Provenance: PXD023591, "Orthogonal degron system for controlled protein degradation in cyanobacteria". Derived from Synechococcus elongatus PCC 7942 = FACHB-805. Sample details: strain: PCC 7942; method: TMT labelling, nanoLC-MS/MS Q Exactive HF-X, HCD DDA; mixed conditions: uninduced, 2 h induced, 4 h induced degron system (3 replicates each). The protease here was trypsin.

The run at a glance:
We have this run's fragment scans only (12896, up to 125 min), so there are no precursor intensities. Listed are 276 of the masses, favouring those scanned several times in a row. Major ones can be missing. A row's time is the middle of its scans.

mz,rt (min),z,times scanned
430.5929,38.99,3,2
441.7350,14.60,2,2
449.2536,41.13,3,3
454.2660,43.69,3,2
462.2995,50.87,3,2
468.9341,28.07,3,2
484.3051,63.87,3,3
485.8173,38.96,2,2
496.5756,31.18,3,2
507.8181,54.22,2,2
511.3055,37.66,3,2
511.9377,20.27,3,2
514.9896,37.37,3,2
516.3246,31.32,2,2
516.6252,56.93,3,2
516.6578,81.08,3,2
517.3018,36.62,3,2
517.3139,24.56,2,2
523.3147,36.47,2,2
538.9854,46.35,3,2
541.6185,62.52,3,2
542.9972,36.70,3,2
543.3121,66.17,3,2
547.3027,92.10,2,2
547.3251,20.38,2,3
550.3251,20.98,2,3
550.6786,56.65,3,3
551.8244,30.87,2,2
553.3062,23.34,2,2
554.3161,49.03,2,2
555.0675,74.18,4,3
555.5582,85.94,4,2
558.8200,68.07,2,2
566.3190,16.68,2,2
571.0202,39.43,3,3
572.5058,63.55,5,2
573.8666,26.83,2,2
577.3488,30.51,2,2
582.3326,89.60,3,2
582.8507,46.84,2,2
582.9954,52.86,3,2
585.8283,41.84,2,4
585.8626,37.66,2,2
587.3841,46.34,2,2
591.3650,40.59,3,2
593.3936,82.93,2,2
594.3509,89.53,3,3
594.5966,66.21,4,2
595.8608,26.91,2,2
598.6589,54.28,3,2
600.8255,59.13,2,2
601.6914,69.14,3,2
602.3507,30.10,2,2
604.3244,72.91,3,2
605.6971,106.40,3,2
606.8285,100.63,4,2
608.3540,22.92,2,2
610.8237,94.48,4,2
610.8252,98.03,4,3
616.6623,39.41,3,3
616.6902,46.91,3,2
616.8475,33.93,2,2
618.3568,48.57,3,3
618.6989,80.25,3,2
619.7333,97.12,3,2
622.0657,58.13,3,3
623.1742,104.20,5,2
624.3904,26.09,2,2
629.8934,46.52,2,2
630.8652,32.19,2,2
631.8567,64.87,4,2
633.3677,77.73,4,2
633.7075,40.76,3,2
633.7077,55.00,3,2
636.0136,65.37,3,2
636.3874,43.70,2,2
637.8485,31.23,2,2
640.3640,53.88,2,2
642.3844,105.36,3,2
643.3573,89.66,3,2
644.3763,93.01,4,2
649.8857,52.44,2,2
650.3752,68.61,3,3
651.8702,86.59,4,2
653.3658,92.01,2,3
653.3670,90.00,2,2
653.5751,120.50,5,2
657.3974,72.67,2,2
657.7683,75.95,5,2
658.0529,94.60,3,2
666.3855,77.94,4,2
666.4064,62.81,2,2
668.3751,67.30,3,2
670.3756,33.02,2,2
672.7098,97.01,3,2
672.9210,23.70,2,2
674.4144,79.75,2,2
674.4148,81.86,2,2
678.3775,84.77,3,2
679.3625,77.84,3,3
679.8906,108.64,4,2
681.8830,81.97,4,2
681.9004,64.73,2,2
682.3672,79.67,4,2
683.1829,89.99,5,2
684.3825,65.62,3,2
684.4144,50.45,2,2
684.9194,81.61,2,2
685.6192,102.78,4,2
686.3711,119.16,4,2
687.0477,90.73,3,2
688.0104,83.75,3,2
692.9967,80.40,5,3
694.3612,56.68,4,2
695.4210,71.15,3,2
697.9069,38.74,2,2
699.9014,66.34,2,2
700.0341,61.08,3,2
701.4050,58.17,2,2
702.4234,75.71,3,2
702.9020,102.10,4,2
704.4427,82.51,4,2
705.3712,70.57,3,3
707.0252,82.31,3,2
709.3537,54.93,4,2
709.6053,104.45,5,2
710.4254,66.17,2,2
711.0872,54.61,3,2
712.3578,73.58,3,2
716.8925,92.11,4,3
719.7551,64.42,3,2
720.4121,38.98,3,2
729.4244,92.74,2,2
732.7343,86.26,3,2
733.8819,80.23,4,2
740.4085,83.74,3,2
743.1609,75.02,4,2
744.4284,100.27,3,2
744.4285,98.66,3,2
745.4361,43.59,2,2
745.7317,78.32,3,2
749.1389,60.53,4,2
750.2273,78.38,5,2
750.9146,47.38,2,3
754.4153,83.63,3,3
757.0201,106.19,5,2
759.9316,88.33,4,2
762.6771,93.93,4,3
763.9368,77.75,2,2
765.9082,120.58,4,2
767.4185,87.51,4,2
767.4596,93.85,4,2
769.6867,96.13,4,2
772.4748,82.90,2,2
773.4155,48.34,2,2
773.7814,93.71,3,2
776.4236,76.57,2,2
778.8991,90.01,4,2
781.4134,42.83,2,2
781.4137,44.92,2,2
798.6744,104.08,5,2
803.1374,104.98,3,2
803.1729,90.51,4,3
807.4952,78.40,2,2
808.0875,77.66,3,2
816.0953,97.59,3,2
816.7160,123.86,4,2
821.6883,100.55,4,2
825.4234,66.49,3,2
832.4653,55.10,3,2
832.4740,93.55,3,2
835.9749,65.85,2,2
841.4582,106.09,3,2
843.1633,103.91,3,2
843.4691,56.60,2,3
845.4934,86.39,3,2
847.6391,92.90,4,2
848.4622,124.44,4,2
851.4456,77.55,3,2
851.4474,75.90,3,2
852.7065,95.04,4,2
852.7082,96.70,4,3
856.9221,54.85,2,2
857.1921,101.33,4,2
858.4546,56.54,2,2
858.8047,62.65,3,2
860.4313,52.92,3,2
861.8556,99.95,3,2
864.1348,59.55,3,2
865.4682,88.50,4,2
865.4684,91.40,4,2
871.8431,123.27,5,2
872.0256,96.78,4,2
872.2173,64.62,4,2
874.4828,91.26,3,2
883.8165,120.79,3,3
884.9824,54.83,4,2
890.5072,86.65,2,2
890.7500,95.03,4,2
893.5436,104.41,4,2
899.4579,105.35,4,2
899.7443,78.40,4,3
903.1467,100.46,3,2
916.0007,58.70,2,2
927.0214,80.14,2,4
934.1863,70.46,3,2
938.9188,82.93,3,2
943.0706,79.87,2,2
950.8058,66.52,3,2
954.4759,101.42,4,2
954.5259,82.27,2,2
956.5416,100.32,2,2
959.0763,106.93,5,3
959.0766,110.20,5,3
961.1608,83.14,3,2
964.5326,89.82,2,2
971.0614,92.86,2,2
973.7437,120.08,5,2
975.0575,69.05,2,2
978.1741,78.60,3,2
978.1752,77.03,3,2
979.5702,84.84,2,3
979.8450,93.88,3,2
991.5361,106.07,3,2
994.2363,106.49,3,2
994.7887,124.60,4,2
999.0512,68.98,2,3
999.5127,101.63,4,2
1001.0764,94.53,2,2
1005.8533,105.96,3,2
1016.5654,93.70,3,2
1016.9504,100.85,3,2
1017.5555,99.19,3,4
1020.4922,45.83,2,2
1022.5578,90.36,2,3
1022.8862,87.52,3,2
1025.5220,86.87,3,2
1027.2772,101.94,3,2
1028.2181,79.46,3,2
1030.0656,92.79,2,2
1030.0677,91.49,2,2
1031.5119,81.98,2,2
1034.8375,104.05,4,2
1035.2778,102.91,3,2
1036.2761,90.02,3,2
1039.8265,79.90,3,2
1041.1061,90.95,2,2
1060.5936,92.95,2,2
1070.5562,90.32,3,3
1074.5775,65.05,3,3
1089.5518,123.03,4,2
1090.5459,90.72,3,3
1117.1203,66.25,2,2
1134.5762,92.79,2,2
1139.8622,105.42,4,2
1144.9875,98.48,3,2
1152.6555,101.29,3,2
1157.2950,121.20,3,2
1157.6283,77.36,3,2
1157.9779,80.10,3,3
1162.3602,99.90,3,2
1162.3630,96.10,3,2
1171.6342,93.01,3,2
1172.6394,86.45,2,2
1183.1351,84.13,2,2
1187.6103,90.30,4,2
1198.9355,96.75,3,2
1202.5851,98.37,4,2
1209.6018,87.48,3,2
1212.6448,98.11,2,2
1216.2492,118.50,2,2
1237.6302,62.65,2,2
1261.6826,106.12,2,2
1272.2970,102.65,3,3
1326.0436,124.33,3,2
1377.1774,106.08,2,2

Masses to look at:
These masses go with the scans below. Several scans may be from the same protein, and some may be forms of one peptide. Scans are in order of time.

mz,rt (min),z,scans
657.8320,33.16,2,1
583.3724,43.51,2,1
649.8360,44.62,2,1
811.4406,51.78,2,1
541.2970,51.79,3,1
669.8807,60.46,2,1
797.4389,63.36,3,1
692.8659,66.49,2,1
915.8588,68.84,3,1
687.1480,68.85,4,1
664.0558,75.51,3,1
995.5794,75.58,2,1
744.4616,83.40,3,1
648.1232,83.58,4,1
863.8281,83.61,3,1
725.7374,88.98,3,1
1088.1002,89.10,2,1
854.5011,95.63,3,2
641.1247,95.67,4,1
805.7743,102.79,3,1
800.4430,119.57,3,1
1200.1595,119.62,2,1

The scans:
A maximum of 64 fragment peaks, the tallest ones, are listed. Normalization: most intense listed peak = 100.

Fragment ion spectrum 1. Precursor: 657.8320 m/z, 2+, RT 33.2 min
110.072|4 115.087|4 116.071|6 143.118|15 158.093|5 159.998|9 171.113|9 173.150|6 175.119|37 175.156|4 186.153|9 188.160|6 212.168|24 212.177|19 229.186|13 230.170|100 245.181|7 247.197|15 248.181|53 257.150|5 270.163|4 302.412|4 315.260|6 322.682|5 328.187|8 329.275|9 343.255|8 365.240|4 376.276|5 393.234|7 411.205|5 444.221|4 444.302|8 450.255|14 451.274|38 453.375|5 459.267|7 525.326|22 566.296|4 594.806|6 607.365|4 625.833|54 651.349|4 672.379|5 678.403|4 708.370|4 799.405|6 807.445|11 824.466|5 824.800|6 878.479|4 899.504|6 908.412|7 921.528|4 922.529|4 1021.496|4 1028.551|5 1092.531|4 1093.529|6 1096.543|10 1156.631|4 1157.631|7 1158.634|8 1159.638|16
Annotation: y1 +R 175.119, b1 +[+229.1629]-L 343.255, b2 +T 444.302, b3 +Y 607.365, b4 +A 678.403, b5 +E 807.445, b6 +A 878.479, y1-NH3 158.093, y4-CH4SO 444.221, y8-CH4SO 908.412, a1 315.260, precursor-CH4SO++ 625.833, tag ion 230.170
Peptide call: [+229.1629]-LTYAEAM[+15.9949]DR
Estimated probability: 90%
Source protein: Aspartate--tRNA(Asp/Asn) ligase (aspS, Q31NM6)

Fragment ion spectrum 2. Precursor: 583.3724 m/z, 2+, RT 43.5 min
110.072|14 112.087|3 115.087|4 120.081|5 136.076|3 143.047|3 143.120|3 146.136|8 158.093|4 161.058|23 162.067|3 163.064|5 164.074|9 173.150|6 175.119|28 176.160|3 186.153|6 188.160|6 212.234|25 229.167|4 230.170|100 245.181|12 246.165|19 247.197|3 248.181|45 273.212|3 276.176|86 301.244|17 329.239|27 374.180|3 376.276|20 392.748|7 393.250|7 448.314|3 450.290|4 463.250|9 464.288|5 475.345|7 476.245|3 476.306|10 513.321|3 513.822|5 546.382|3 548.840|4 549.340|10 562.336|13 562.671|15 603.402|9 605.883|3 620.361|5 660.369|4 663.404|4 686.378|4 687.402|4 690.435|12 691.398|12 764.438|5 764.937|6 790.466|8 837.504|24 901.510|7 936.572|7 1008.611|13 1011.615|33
Annotation: y1 +K[+229.1629] 376.276, y2 +V 475.345, y3 +A 546.382, y4 +G 603.402, y5 +S 690.435, y6 +F 837.504, b1 +[+229.1629]-V 329.239, b2 +F 476.306, b4 +SG 620.361, b5 +A 691.398, b6 +V 790.466, a1 301.244, a2 448.314, a5 663.404, immonium F 120.081, tag ion 230.170
Peptide call: [+229.1629]-VFSGAVK[+229.1629]
Estimated probability: 99%
Source protein: Aspartate--tRNA(Asp/Asn) ligase (aspS, Q31NM6)

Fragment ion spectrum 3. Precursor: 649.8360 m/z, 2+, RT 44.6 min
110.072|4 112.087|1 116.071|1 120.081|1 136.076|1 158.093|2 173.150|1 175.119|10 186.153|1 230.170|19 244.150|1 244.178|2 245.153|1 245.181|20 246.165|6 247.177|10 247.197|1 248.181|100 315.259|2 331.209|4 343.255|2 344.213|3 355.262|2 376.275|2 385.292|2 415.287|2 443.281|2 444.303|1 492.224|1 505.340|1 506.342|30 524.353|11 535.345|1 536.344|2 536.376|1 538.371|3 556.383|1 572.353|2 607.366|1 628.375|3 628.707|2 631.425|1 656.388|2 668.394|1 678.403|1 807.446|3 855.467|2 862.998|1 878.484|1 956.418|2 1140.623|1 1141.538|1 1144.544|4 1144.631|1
Relative to scan 1, the neutral mass is about 15.99 Da lighter. The peaks in common include scan 1's b1, b2, b3, b4, b5, b6 and y1.
Annotation: y1 +R 175.119, y4 +AMD 492.224, y8 956.418, b1 +[+229.1629]-L 343.255, b2 +T 444.303, b3 +Y 607.366, b4 +A 678.403, b5 +E 807.446, b6 +A 878.484, y1-NH3 158.093, a1 315.259, immonium R-NH3 112.087, immonium Y 136.076, tag ion 230.170
Peptide call: [+229.1629]-LTYAEAMDR
Estimated probability: 90%
Source protein: Aspartate--tRNA(Asp/Asn) ligase (aspS, Q31NM6)

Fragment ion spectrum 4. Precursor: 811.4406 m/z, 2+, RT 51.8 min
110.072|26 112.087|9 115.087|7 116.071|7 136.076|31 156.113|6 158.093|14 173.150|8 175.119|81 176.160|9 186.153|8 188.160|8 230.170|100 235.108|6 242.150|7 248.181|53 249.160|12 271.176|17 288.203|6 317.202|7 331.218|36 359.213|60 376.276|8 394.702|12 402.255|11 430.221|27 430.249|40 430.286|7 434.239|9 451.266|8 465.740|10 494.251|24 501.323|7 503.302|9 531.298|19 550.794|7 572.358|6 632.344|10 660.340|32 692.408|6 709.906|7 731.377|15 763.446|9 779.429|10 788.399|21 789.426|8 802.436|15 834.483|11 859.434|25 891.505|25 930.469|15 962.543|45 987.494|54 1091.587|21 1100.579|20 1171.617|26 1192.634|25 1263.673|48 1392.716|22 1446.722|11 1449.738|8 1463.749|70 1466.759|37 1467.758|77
Annotation: y1 +R 175.119, y2 +I 288.203, y3 +Y 451.266, y6 +GLA 692.408, y7 +A 763.446, y8 +A 834.483, y9 +G 891.505, y10 +A 962.543, y11 +E 1091.587, y12 +T 1192.634, y13 +A 1263.673, y13++ 632.344, b1 +[+229.1629]-E 359.213, b2 +A 430.249, b3 +T 531.298, b4 +E 660.340, b5 +A 731.377, b6 +G 788.399, b7 +A 859.434, b8 +A 930.469, b9 +G 987.494, b10 +L 1100.579, b11 +A 1171.617, y1-NH3 158.093, y2-NH3 271.176, y3-NH3 434.239, a1 331.218, a2 402.255, a3 503.302, precursor-H2O++ 802.436, int. AY 235.108, int. AGL 242.150, immonium R-NH3 112.087, immonium Y 136.076, tag ion 230.170
Peptide call: [+229.1629]-EATEAGAAGLAYIR
Estimated probability: 99%
Source protein: Aspartate--tRNA(Asp/Asn) ligase (aspS, Q31NM6)

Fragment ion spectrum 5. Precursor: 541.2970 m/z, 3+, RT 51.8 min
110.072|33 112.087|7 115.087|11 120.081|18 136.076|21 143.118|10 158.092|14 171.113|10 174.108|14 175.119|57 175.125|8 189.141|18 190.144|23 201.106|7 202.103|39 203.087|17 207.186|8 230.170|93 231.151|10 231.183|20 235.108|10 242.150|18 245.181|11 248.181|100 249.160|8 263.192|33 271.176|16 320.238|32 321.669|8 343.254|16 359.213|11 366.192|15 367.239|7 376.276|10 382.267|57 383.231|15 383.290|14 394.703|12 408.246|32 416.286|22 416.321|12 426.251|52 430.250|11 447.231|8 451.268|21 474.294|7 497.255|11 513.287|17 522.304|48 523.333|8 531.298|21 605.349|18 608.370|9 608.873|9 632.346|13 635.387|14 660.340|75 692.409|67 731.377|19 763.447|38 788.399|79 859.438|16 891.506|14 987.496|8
Same neutral mass as scan 4, at another charge and at about the same time. Shared peaks include scan 4's b6, b7, b9, y1, y3, y6, y7 and y9.
Annotation: y1 +R 175.119, y3 +YI 451.268, y4 +A 522.304, y5 +L 635.387, y6 +G 692.409, y7 +A 763.447, y9 +GA 891.506, b1 +[+229.1629]-E 359.213, b2 +A 430.250, b3 +T 531.298, b4 +E 660.340, b5 +A 731.377, b6 +G 788.399, b7 +A 859.438, b9 +AG 987.496, y1-NH3 158.092, y2-NH3 271.176, b3-H2O 513.287, a4 632.346, int. AGL 242.150, immonium R-NH3 112.087, immonium Y 136.076, tag ion 230.170
Peptide call: [+229.1629]-EATEAGAAGLAYIR
Estimated probability: 99%
Source protein: Aspartate--tRNA(Asp/Asn) ligase (aspS, Q31NM6)

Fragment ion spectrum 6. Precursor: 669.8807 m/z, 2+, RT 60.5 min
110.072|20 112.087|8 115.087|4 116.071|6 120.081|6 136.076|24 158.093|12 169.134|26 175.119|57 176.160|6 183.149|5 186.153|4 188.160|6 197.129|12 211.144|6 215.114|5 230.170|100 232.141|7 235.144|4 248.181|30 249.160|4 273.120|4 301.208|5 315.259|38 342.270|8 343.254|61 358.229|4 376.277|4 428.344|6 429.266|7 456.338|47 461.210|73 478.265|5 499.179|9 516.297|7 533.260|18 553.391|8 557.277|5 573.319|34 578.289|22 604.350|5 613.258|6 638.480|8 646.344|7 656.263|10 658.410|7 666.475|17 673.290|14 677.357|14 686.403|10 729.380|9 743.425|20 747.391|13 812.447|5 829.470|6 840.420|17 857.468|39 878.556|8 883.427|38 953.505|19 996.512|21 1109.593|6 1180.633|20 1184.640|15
Annotation: y1 +R 175.119, y4 +GND 461.210, y6 +PD 673.290, y8 +PI 883.427, y9 +L 996.512, b1 +[+229.1629]-I 343.254, b2 +L 456.338, b3 +P 553.391, b4 +I 666.475, b6 +PD 878.556, y1-NH3 158.093, y2-NH3 273.120, y6-NH3 656.263, a1 315.259, a2 428.344, a4 638.480, int. PDGND 499.179, immonium R-NH3 112.087, tag ion 230.170
Peptide call: [+229.1629]-ILPIPDGNDR
Estimated probability: 99%
Source protein: Aspartate--tRNA(Asp/Asn) ligase (aspS, Q31NM6)
Looks chimeric with: [+229.1629]-AGASGIGNPVLYVGSTTGR/3 at m/z 669.37, with y2 232.141, b2 358.229, b3 429.266, b4 516.297, b5 573.319, y6 578.289, y7 677.357, b6 686.403, b7 743.425, y8 840.420, b8 857.468, y9 953.505

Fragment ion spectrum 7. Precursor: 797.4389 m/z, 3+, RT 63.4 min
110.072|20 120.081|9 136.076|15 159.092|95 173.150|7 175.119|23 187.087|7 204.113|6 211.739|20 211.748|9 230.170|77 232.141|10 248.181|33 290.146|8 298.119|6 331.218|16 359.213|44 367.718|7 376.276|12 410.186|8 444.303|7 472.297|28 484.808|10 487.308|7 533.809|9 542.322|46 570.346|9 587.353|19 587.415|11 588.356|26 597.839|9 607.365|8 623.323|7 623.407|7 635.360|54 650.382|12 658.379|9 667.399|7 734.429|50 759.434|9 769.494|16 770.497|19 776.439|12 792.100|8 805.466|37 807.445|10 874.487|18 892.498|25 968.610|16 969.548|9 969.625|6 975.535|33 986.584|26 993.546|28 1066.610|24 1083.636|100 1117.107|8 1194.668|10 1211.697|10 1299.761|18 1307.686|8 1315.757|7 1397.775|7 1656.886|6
Annotation: y2 +RD 290.146, y6 986.584, y7 +P 1083.636, y7++ 542.322, y8 +Q 1211.697, y9 +W 1397.775, y12 +AST 1656.886, b1 +[+229.1629]-E 359.213, b2 +L 472.297, b3 +Y 635.360, b4 +V 734.429, b5 +A 805.466, b6 +S 892.498, b7 +T 993.546, b9 +WQ 1307.686, y6-NH3 969.548, y7-NH3 1066.610, y7-NH3++ 533.809, y8-NH3 1194.668, y8-NH3++ 597.839, b6-H2O 874.487, b7-H2O 975.535, a1 331.218, a2 444.303, a3 607.365, int. K[+229.1629]E 487.308, immonium Y 136.076, immonium W 159.092, tag ion 230.170
Peptide call: [+229.1629]-ELYVASTWQPPIK[+229.1629]ERD
Estimated probability: 99%
Source protein: Aspartate--tRNA(Asp/Asn) ligase (aspS, Q31NM6)

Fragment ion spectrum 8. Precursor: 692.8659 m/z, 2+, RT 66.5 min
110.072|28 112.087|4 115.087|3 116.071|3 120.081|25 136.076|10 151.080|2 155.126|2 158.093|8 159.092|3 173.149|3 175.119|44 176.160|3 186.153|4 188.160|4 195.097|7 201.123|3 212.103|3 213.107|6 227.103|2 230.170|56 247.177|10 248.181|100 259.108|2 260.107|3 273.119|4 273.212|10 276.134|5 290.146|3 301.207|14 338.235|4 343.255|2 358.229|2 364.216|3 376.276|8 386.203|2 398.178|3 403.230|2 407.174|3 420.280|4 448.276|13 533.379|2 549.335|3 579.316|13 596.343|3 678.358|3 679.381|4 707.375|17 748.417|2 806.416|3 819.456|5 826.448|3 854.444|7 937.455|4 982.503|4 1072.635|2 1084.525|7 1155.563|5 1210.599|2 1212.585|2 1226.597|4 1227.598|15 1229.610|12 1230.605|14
Annotation: y1 +R 175.119, y2 +D 290.146, y3 +L 403.230, y5 +FQ 678.358, y6 +Q 806.416, y7 +M 937.455, y8 +F 1084.525, b1 +[+229.1629]-A 301.207, b2 +F 448.276, b3 +M 579.316, b4 +Q 707.375, b5 +F 854.444, b6 +Q 982.503, y1-NH3 158.093, y2-NH3 273.119, y3-NH3 386.203, a1 273.212, a2 420.280, a4 679.381, a5 826.448, int. FMQ 407.174, immonium R-NH3 112.087, immonium F 120.081, tag ion 230.170
Peptide call: [+229.1629]-AFMQFQLDR
Estimated probability: 99%
Source protein: 15-cis-phytoene synthase (crtB, P37269)

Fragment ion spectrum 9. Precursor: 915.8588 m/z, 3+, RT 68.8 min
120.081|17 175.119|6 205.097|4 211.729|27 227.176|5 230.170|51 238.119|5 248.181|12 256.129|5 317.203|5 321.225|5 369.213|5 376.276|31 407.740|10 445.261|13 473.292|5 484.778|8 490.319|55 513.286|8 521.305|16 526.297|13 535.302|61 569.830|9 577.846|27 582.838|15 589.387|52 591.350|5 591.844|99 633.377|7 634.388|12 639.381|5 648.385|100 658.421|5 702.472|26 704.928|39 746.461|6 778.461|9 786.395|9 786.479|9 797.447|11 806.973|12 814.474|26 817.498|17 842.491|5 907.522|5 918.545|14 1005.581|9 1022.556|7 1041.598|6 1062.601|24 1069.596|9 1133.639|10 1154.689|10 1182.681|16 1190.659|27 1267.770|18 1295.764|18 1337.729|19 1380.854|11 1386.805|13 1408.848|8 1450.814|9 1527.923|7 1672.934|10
Annotation: y1 +K[+229.1629] 376.276, y2 +N 490.319, y3 +V 589.387, y4 +I 702.472, y5 +D 817.498, y6 +T 918.545, y7 +S 1005.581, y8 +G 1062.601, y9 +A 1133.639, y10 +G 1190.659, y11 +F 1337.729, y12 +L 1450.814, b5 814.474, b5++ 407.740, b7++ +PG 484.778, b8 +T 1069.596, b8++ 535.302, b9 +L 1182.681, b9++ 591.844, b10 +L 1295.764, b10++ 648.385, b11 +L 1408.848, b11++ 704.928, b12++ +F 778.461, b13++ +G 806.973, b14++ +A 842.491, b18++ 1022.556, y2-NH3 473.292, b5-NH3 797.447, b8-H2O++ 526.297, b9-H2O++ 582.838, b10-H2O++ 639.381, a5 786.479, a8 1041.598, a9 1154.689, a10 1267.770, a11 1380.854, int. FG 205.097, int. LL 227.176, int. PGT-H2O 238.119, int. PGT 256.129, int. PGTL 369.213, immonium F 120.081, tag ion 230.170
Peptide call: [+229.1629]-RTQAQPGTLLLFGAGSTDIVNK[+229.1629]
Estimated probability: 99%
Source protein: Aspartate--tRNA(Asp/Asn) ligase (aspS, Q31NM6)

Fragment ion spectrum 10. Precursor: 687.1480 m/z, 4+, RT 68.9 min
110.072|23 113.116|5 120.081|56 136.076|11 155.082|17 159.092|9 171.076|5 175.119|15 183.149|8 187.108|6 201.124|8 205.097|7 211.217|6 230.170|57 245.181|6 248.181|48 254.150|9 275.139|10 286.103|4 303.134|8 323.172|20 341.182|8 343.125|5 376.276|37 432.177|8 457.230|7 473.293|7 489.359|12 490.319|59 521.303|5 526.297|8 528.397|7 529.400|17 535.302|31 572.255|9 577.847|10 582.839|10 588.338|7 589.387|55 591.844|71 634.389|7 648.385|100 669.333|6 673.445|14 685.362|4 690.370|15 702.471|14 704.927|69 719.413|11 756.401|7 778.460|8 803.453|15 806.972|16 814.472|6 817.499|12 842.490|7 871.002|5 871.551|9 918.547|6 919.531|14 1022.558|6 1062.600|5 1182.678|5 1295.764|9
Same neutral mass as scan 9, in a different charge state and at about the same time. Recurring here: scan 9's b18++, y1, y2, y3, y4, y5, y6 and y8.
Annotation: y1 +K[+229.1629] 376.276, y2 +N 490.319, y3 +V 589.387, y4 +I 702.471, y5 +D 817.499, y6 +T 918.547, y8 +GS 1062.600, b5 814.472, b8++ +PGT 535.302, b9 +L 1182.678, b9++ 591.844, b10 +L 1295.764, b10++ 648.385, b11++ +L 704.927, b12++ +F 778.460, b13++ +G 806.972, b14++ +A 842.490, b15++ +G 871.002, b18++ +STD 1022.558, y2-NH3 473.293, b8-H2O++ 526.297, b9-H2O++ 582.839, int. PG 155.082, int. FG 205.097, immonium F 120.081, tag ion 230.170
Peptide call: [+229.1629]-RTQAQPGTLLLFGAGSTDIVNK[+229.1629]
Estimated probability: 99%
Source protein: Aspartate--tRNA(Asp/Asn) ligase (aspS, Q31NM6)

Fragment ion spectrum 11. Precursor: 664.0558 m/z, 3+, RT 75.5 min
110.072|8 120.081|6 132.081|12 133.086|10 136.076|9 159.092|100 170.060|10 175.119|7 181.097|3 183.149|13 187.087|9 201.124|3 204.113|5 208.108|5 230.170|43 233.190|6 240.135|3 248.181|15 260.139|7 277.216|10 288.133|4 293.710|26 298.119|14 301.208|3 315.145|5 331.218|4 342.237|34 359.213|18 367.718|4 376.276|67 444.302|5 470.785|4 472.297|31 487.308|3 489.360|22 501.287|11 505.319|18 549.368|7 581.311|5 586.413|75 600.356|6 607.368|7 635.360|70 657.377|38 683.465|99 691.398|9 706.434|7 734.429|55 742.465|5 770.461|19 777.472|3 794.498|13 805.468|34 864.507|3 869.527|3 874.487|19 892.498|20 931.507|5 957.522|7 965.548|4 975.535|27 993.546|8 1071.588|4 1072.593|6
Compared with scan 7, the neutral mass is about 400.15 Da lighter. Recurring here: that scan's b1, b2, b3, b4, b5, b6 and b7.
Annotation: y1 +K[+229.1629] 376.276, y2 +I 489.360, y3 +P 586.413, y3++ 293.710, y4 +P 683.465, y4++ 342.237, b1 +[+229.1629]-E 359.213, b2 +L 472.297, b3 +Y 635.360, b4 +V 734.429, b5 +A 805.468, b6 +S 892.498, b7 +T 993.546, y5-NH3 794.498, b6-H2O 874.487, b7-H2O 975.535, a1 331.218, a2 444.302, a3 607.368, a4 706.434, a5 777.472, a6 864.507, a7 965.548, int. TW-CO 260.139, int. TW 288.133, int. WQ 315.145, immonium Y 136.076, immonium W 159.092, tag ion 230.170
Peptide call: [+229.1629]-ELYVASTWQPPIK[+229.1629]
Estimated probability: 99%
Source protein: Aspartate--tRNA(Asp/Asn) ligase (aspS, Q31NM6)
Looks chimeric with: [+229.1629]-AAEVGIVSDLNWEK[+229.1629]/3 at m/z 663.71, with b3 501.287, y2 505.319, b4 600.356, b5 657.377, y3 691.398, b6 770.461, b7 869.527, b9 1071.588

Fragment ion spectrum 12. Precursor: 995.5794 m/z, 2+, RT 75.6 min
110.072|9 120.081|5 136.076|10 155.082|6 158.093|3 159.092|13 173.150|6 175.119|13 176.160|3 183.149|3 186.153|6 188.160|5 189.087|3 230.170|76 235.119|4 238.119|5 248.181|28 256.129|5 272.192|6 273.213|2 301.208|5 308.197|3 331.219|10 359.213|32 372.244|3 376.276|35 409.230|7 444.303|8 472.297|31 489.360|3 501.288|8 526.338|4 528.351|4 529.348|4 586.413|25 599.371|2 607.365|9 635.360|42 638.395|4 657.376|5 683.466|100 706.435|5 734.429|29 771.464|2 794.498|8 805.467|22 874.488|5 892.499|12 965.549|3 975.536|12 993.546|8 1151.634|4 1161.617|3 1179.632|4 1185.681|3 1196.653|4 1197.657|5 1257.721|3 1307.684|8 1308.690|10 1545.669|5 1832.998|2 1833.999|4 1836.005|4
Same neutral mass as scan 11, in a different charge state and at about the same time. Recurring here: that scan's b4, b5, b6, b7, y1, y2, y3 and y4.
Annotation: y1 +K[+229.1629] 376.276, y2 +I 489.360, y3 +P 586.413, y4 +P 683.466, y8 1185.681, b1 +[+229.1629]-E 359.213, b2 +L 472.297, b3 +Y 635.360, b4 +V 734.429, b5 +A 805.467, b6 +S 892.499, b7 +T 993.546, b8 +W 1179.632, b9 +Q 1307.684, y5-NH3 794.498, b6-H2O 874.488, b7-H2O 975.536, b8-H2O 1161.617, a1 331.219, a2 444.303, a3 607.365, a4 706.435, a7 965.549, a8 1151.634, int. ST 189.087, int. PPI 308.197, immonium Y 136.076, immonium W 159.092, tag ion 230.170, b9 13C 1308.690
Peptide call: [+229.1629]-ELYVASTWQPPIK[+229.1629]
Estimated probability: 99%
Source protein: Aspartate--tRNA(Asp/Asn) ligase (aspS, Q31NM6)

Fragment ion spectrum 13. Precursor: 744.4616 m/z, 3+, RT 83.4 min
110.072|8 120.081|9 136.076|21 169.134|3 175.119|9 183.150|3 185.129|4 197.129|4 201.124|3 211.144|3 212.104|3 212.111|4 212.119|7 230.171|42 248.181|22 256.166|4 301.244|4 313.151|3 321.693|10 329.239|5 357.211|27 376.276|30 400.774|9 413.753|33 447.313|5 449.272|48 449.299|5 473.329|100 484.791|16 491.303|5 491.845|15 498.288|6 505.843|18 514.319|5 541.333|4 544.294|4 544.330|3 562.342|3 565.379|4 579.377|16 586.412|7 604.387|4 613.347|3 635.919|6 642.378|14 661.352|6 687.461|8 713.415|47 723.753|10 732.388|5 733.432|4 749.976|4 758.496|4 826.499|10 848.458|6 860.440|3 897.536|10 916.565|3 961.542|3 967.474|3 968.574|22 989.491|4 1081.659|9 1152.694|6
Annotation: nothing assigned
Peptide call: not identified
Some peaks fit a peptide that may have been co-isolated: [+229.1629]-VGGAQAIAALAYGTATIPK[+229.1629]/3 at m/z 744.44, with y1 376.276, y2 473.329, b4 514.319, y3 586.412, b5 642.378, y4 687.461, b6 713.415, y5 758.496, b7 826.499, b8 897.536, y7 916.565, b9 968.574, b10 1081.659, b11 1152.694

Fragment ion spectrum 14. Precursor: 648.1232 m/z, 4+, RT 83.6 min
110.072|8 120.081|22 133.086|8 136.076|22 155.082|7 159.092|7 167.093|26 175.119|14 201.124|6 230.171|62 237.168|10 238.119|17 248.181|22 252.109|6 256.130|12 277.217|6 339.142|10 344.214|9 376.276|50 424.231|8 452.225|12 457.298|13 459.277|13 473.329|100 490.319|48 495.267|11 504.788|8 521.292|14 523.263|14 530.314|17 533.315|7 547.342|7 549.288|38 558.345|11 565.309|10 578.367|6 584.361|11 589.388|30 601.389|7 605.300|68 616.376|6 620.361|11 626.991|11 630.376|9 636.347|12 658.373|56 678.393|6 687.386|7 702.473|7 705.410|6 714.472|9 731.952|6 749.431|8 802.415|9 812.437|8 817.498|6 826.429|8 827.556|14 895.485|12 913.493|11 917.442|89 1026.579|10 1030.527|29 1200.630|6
Against scan 9, the neutral mass is about 156.09 Da lighter. Shared peaks include that scan's y1, y2, y3, y4 and y5. Moved by the same mass: scan 9's b5 to 658.373 (b4 here), b8 to 913.493 (b7 here), b9 to 1026.579 (b8 here).
Annotation: y1 +K[+229.1629] 376.276, y2 +N 490.319, y3 +V 589.388, y4 +I 702.473, y5 +D 817.498, b2 +[+229.1629]-TQ 459.277, b3 +A 530.314, b4 +Q 658.373, b7 +PGT 913.493, b8 +L 1026.579, b7-H2O 895.485, a4 630.376, int. PGT-H2O 238.119, int. PGT 256.130, immonium F 120.081, tag ion 230.171
Peptide call: [+229.1629]-TQAQPGTLLLFGAGSTDIVNK[+229.1629]
Estimated probability: 99%
Source protein: Aspartate--tRNA(Asp/Asn) ligase (aspS, Q31NM6)

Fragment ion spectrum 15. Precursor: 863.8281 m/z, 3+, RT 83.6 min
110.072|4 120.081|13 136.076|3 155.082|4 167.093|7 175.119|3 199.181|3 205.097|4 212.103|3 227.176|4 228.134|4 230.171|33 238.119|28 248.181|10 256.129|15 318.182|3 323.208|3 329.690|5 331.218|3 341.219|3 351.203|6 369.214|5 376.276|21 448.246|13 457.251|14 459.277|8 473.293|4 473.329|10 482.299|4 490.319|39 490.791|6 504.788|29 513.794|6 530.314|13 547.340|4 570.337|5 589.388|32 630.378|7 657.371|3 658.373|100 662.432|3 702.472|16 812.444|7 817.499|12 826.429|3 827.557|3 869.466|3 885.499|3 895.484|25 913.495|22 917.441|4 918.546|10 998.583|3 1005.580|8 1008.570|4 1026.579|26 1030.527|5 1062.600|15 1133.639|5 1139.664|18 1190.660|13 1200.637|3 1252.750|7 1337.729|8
The same neutral mass as scan 14, at another charge and at about the same time. The peaks in common include scan 14's b4, b7, b8, y1, y2, y3, y4 and y5.
Annotation: y1 +K[+229.1629] 376.276, y2 +N 490.319, y3 +V 589.388, y4 +I 702.472, y5 +D 817.499, y6 +T 918.546, y7 +S 1005.580, y8 +G 1062.600, y9 +A 1133.639, y10 +G 1190.660, y11 +F 1337.729, b1 +[+229.1629]-T 331.218, b2 +Q 459.277, b3 +A 530.314, b4 +Q 658.373, b6 +PG 812.444, b7 +T 913.495, b8 +L 1026.579, b9 +L 1139.664, b10 +L 1252.750, y2-NH3 473.293, b7-H2O 895.484, b8-H2O 1008.570, a4 630.378, a7 885.499, a8 998.583, int. PG 155.082, int. LL-CO 199.181, int. FG 205.097, int. LL 227.176, int. PGT-H2O 238.119, int. PGT 256.129, int. LFG 318.182, int. PGTL 369.214, int. PGTLL 482.299, immonium F 120.081, tag ion 230.171
Peptide call: [+229.1629]-TQAQPGTLLLFGAGSTDIVNK[+229.1629]
Estimated probability: 99%
Source protein: Aspartate--tRNA(Asp/Asn) ligase (aspS, Q31NM6)

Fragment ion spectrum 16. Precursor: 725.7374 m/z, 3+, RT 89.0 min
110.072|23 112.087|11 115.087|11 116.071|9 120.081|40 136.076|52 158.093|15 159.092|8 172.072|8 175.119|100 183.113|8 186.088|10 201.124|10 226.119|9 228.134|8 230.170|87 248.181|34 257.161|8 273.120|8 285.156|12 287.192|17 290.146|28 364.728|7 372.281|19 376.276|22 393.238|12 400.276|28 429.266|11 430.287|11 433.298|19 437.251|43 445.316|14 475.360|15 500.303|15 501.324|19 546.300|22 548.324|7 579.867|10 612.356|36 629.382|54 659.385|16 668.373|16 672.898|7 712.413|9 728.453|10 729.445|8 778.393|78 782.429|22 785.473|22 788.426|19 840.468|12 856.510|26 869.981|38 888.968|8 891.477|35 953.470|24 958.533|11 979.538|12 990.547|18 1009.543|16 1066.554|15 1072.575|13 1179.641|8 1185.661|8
Annotation: y1 +R 175.119, y3 +YV 437.251, y9 953.470, y10 +L 1066.554, y11 +L 1179.641, y12++ +R 668.373, y14++ +LD 782.429, b1 +[+229.1629]-G 287.192, b2 +L 400.276, b4 +PD 612.356, b6 +LD 840.468, b12++ 712.413, b15++ +ISD 869.981, y1-NH3 158.093, y2-NH3 257.161, b7-NH3 979.538, a2 372.281, int. LGG 228.134, immonium R-NH3 112.087, immonium Y 136.076, tag ion 230.170
Peptide call: [+229.1629]-GLPDLDRLLGGSISDYVR
Estimated probability: 90%

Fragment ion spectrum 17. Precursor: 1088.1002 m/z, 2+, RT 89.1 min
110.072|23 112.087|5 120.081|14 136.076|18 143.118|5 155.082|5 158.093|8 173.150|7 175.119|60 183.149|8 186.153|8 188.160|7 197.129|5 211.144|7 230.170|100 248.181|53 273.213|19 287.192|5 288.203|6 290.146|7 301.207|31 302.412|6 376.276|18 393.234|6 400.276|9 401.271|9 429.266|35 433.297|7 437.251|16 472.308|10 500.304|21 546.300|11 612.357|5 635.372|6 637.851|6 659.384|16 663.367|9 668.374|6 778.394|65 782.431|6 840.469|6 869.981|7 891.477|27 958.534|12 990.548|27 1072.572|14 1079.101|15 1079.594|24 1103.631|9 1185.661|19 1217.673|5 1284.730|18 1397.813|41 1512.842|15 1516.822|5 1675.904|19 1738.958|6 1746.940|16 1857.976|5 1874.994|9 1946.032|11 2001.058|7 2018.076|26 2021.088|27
Annotation: y1 +R 175.119, y2 +L 288.203, y6 546.300, y7 +I 659.384, y10 +GLE 958.534, y11 +N 1072.572, y12 +L 1185.661, y13 +V 1284.730, y14 +I 1397.813, y15 +D 1512.842, y16 +Y 1675.904, y17 +A 1746.940, y18 +Q 1874.994, b1 +[+229.1629]-A 301.207, b2 +Q 429.266, b3 +A 500.304, b4 +Y 663.367, b5 +D 778.394, b6 +I 891.477, b7 +V 990.548, b8 +L 1103.631, b9 +N 1217.673, b12 +GLE 1516.822, y1-NH3 158.093, y18-NH3 1857.976, a1 273.213, a2 401.271, a3 472.308, a4 635.372, precursor-H2O++ 1079.101, precursor-NH3++ 1079.594, immonium R-NH3 112.087, immonium Y 136.076, tag ion 230.170
Peptide call: [+229.1629]-AQAYDIVLNGLEIGGGSLR
Estimated probability: 99%
Source protein: Aspartate--tRNA(Asp/Asn) ligase (aspS, Q31NM6)

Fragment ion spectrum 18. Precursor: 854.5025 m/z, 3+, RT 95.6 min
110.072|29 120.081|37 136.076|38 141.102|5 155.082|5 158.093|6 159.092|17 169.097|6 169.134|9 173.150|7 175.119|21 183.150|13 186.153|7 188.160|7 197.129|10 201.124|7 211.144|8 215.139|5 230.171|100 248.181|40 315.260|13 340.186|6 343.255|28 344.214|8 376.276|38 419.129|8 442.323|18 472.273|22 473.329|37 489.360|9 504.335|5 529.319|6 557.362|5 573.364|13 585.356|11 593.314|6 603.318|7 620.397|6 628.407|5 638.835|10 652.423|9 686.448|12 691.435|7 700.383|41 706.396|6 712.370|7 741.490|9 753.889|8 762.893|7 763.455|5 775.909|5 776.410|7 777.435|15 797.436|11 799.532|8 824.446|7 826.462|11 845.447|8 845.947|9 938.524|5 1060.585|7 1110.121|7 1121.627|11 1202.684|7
Annotation: y1 +K[+229.1629] 376.276, y2 +P 473.329, y3 +F 620.397, y4 +A 691.435, y15++ 938.524, y17++ +ML 1060.585, y18++ +V 1110.121, b1 +[+229.1629]-L 343.255, b2 +V 442.323, b3 +M 573.364, b4 +L 686.448, b5 +L 799.532, a1 315.260, immonium F 120.081, tag ion 230.171
Peptide call: [+229.1629]-LVMLLTGEESIRDAIAFPK[+229.1629]
Estimated probability: 99%
Source protein: Aspartate--tRNA(Asp/Asn) ligase (aspS, Q31NM6)

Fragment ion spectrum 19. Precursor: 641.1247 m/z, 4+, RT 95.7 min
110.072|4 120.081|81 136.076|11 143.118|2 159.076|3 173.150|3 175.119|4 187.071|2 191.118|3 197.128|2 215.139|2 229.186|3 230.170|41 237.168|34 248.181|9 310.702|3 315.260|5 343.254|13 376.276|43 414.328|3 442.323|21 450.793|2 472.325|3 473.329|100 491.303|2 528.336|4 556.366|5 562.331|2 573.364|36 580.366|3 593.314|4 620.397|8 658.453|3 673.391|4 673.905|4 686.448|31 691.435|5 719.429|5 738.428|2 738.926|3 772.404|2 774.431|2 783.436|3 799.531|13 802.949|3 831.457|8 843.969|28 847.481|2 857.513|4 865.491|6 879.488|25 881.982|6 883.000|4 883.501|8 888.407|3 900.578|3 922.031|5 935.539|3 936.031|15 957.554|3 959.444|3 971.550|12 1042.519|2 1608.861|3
The same neutral mass as scan 18, at another charge and at about the same time. The peaks in common include that scan's b2, b3, b4, b5, y1, y2, y3 and y4.
Annotation: y1 +K[+229.1629] 376.276, y2 +P 473.329, y2++ 237.168, y3 +F 620.397, y3++ 310.702, y4 +A 691.435, y10++ 673.905, y11++ +E 738.428, y12++ +E 802.949, y13++ +G 831.457, y14++ +T 881.982, b1 +[+229.1629]-L 343.254, b2 +V 442.323, b3 +M 573.364, b4 +L 686.448, b5 +L 799.531, b6 +T 900.578, b13++ 843.969, b14++ +A 879.488, b15++ +I 936.031, b16++ +A 971.550, a1 315.260, a2 414.328, a4 658.453, int. TG 159.076, int. GE 187.071, int. LT-H2O 197.128, int. LT 215.139, immonium F 120.081, tag ion 230.170, y11++ 13C 738.926
Peptide call: [+229.1629]-LVMLLTGEESIRDAIAFPK[+229.1629]
Estimated probability: 99%
Source protein: Aspartate--tRNA(Asp/Asn) ligase (aspS, Q31NM6)

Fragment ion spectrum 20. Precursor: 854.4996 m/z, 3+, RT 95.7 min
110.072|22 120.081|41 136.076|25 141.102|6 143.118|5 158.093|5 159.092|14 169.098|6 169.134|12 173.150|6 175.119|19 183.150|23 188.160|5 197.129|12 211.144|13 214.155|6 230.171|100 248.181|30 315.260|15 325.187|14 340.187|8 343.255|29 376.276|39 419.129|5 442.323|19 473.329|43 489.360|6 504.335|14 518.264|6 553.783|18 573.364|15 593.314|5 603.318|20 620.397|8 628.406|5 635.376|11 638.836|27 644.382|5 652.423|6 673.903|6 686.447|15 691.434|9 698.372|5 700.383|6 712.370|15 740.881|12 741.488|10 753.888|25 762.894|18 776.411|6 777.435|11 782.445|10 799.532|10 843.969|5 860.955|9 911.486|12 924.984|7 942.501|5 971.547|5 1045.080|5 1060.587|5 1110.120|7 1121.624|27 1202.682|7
The same neutral mass as scan 19, at another charge and at about the same time. Shared peaks include that scan's b5, b13++, b16++, y1, y2, y3, y4 and y10++.
Annotation: y1 +K[+229.1629] 376.276, y2 +P 473.329, y3 +F 620.397, y4 +A 691.434, y10++ 673.903, y17++ 1060.587, y18++ +V 1110.120, b1 +[+229.1629]-L 343.255, b2 +V 442.323, b3 +M 573.364, b4 +L 686.447, b5 +L 799.532, b13++ 843.969, b16++ +AIA 971.547, b17++ +F 1045.080, a1 315.260, immonium F 120.081, tag ion 230.171
Peptide call: [+229.1629]-LVMLLTGEESIRDAIAFPK[+229.1629]
Estimated probability: 99%
Source protein: Aspartate--tRNA(Asp/Asn) ligase (aspS, Q31NM6)

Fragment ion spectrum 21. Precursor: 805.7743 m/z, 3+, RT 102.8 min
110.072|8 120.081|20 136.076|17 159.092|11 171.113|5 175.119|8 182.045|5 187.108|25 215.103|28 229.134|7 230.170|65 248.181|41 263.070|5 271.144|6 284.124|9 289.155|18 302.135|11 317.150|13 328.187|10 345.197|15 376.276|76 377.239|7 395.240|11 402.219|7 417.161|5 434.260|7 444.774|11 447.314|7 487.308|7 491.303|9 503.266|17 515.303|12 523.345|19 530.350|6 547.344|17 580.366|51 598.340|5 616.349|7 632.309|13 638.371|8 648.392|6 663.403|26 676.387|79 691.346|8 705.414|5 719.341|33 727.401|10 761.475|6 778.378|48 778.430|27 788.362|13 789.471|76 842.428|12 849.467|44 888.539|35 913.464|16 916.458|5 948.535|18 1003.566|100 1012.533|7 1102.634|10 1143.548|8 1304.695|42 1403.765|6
Annotation: y1 +K[+229.1629] 376.276, y2 +F 523.345, y3 +G 580.366, y4 +M[+15.9949] 727.401, y5 +D 842.428, y6 +A 913.464, y7 +V 1012.533, b1 +[+229.1629]-F 377.239, b2 +G 434.260, b3 +L 547.344, b4 +E 676.387, b5 +L 789.471, b6 +V 888.539, b7 +D 1003.566, b8 +V 1102.634, b10 +SD 1304.695, b11 +V 1403.765, y4-CH4SO 663.403, y5-CH4SO 778.430, y6-CH4SO 849.467, y7-CH4SO 948.535, a4 648.392, a5 761.475, int. GL 171.113, int. VS 187.108, int. VD 215.103, int. DM[+15.9949] 263.070, int. DVS-H2O 284.124, int. DVS 302.135, int. LVD 328.187, int. DVSD 417.161, immonium F 120.081, tag ion 230.170
Peptide call: [+229.1629]-FGLELVDVSDVVADM[+15.9949]GFK[+229.1629]
Estimated probability: 90%
Source protein: Aspartate--tRNA(Asp/Asn) ligase (aspS, Q31NM6)

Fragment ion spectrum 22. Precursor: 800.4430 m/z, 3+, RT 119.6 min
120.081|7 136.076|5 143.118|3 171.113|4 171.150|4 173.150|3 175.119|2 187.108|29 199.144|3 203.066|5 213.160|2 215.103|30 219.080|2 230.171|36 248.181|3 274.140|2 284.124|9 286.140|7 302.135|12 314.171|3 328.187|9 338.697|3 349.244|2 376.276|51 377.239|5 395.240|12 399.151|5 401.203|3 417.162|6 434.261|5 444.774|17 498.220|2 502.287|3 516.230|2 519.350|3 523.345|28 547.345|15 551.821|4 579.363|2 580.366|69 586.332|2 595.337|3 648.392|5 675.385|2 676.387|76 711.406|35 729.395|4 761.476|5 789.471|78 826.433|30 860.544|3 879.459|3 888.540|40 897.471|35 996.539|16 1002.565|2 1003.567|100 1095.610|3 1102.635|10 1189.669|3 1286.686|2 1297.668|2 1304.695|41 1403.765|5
Against scan 21, this peptide measures about 15.99 Da lighter. Recurring here: scan 21's b6, b7, b8, b10, b11, y1, y2 and y3. Moved by the same mass: scan 21's y4 to 711.406, y5 to 826.433, y6 to 897.471, y7 to 996.539.
Annotation: y1 +K[+229.1629] 376.276, y2 +F 523.345, y3 +G 580.366, y4 +M 711.406, y5 +D 826.433, y6 +A 897.471, y7 +V 996.539, y8 +V 1095.610, y10 +SD 1297.668, b1 +[+229.1629]-F 377.239, b2 +G 434.261, b3 +L 547.345, b4 +E 676.387, b5 +L 789.471, b6 +V 888.540, b7 +D 1003.567, b8 +V 1102.635, b9 +S 1189.669, b10 +D 1304.695, b11 +V 1403.765, y6-H2O 879.459, b10-H2O 1286.686, a1 349.244, a3 519.350, a4 648.392, a5 761.476, a6 860.544, int. GL-CO 143.118, int. GL 171.113, int. VV-CO 171.150, int. VS 187.108, int. VV 199.144, int. SD 203.066, int. LV 213.160, int. VD 215.103, int. DVS-H2O 284.124, int. VAD 286.140, int. DVS 302.135, int. VDV 314.171, int. LVD 328.187, int. VDVS 401.203, int. DVSD 417.162, immonium F 120.081, tag ion 230.171
Peptide call: [+229.1629]-FGLELVDVSDVVADMGFK[+229.1629]
Estimated probability: 90%
Source protein: Aspartate--tRNA(Asp/Asn) ligase (aspS, Q31NM6)

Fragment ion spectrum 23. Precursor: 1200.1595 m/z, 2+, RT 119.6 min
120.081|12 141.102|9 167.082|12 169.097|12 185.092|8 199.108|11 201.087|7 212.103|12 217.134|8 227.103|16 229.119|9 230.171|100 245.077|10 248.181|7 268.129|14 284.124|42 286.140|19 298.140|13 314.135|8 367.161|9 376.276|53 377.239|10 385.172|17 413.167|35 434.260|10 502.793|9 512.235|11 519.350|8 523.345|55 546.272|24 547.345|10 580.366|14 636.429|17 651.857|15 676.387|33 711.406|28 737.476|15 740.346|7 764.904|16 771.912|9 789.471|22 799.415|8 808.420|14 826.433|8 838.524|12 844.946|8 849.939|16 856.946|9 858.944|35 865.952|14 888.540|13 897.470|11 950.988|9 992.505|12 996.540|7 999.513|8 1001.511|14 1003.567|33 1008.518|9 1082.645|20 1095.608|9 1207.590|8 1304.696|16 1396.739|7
Same neutral mass as scan 22, at another charge and at about the same time. Shared peaks include scan 22's y1, y2, y3, y4, y5, y6, y7 and y8.
Annotation: y1 +K[+229.1629] 376.276, y2 +F 523.345, y3 +G 580.366, y4 +M 711.406, y5 +D 826.433, y6 +A 897.470, y7 +V 996.540, y8 +V 1095.608, y11 +VSD 1396.739, b1 +[+229.1629]-F 377.239, b2 +G 434.260, b3 +L 547.345, b4 +E 676.387, b5 +L 789.471, b6 +V 888.540, b7 +D 1003.567, b10 +VSD 1304.696, y5-H2O 808.420, a3 519.350, int. VAD 286.140, immonium F 120.081, tag ion 230.171
Peptide call: [+229.1629]-FGLELVDVSDVVADMGFK[+229.1629]
Estimated probability: 99%
Source protein: Aspartate--tRNA(Asp/Asn) ligase (aspS, Q31NM6)

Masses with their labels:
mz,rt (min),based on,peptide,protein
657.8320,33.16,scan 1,[+229.1629]-LTYAEAM[+15.9949]DR,aspS
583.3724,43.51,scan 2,[+229.1629]-VFSGAVK[+229.1629],aspS
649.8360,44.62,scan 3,[+229.1629]-LTYAEAMDR,aspS
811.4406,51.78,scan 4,[+229.1629]-EATEAGAAGLAYIR,aspS
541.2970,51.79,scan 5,[+229.1629]-EATEAGAAGLAYIR,aspS
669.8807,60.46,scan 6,[+229.1629]-ILPIPDGNDR,aspS
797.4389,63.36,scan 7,[+229.1629]-ELYVASTWQPPIK[+229.1629]ERD,aspS
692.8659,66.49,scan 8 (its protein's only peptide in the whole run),[+229.1629]-AFMQFQLDR,crtB (rests on one peptide)
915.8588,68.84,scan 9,[+229.1629]-RTQAQPGTLLLFGAGSTDIVNK[+229.1629],aspS
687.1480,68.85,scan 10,[+229.1629]-RTQAQPGTLLLFGAGSTDIVNK[+229.1629],aspS
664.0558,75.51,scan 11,[+229.1629]-ELYVASTWQPPIK[+229.1629],aspS
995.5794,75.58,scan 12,[+229.1629]-ELYVASTWQPPIK[+229.1629],aspS
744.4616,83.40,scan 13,unassigned,-
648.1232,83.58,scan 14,[+229.1629]-TQAQPGTLLLFGAGSTDIVNK[+229.1629],aspS
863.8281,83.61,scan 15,[+229.1629]-TQAQPGTLLLFGAGSTDIVNK[+229.1629],aspS
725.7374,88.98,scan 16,[+229.1629]-GLPDLDRLLGGSISDYVR,-
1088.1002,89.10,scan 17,[+229.1629]-AQAYDIVLNGLEIGGGSLR,aspS
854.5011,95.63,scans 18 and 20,[+229.1629]-LVMLLTGEESIRDAIAFPK[+229.1629],aspS
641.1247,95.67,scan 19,[+229.1629]-LVMLLTGEESIRDAIAFPK[+229.1629],aspS
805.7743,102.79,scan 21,[+229.1629]-FGLELVDVSDVVADM[+15.9949]GFK[+229.1629],aspS
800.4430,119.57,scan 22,[+229.1629]-FGLELVDVSDVVADMGFK[+229.1629],aspS
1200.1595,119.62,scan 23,[+229.1629]-FGLELVDVSDVVADMGFK[+229.1629],aspS

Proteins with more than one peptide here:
- Scans 1, 2, 3, 4, 5, 6, 7, 9, 10, 11, 12, 14, 15, 17, 18, 19, 20, 21, 22 and 23: 11 peptides of Aspartate--tRNA(Asp/Asn) ligase (aspS, Q31NM6). These scans cover residues 278-286, 296-320, 327-336, 351-364, 392-413, 477-495, 544-562 and 584-599 of its 599 residues.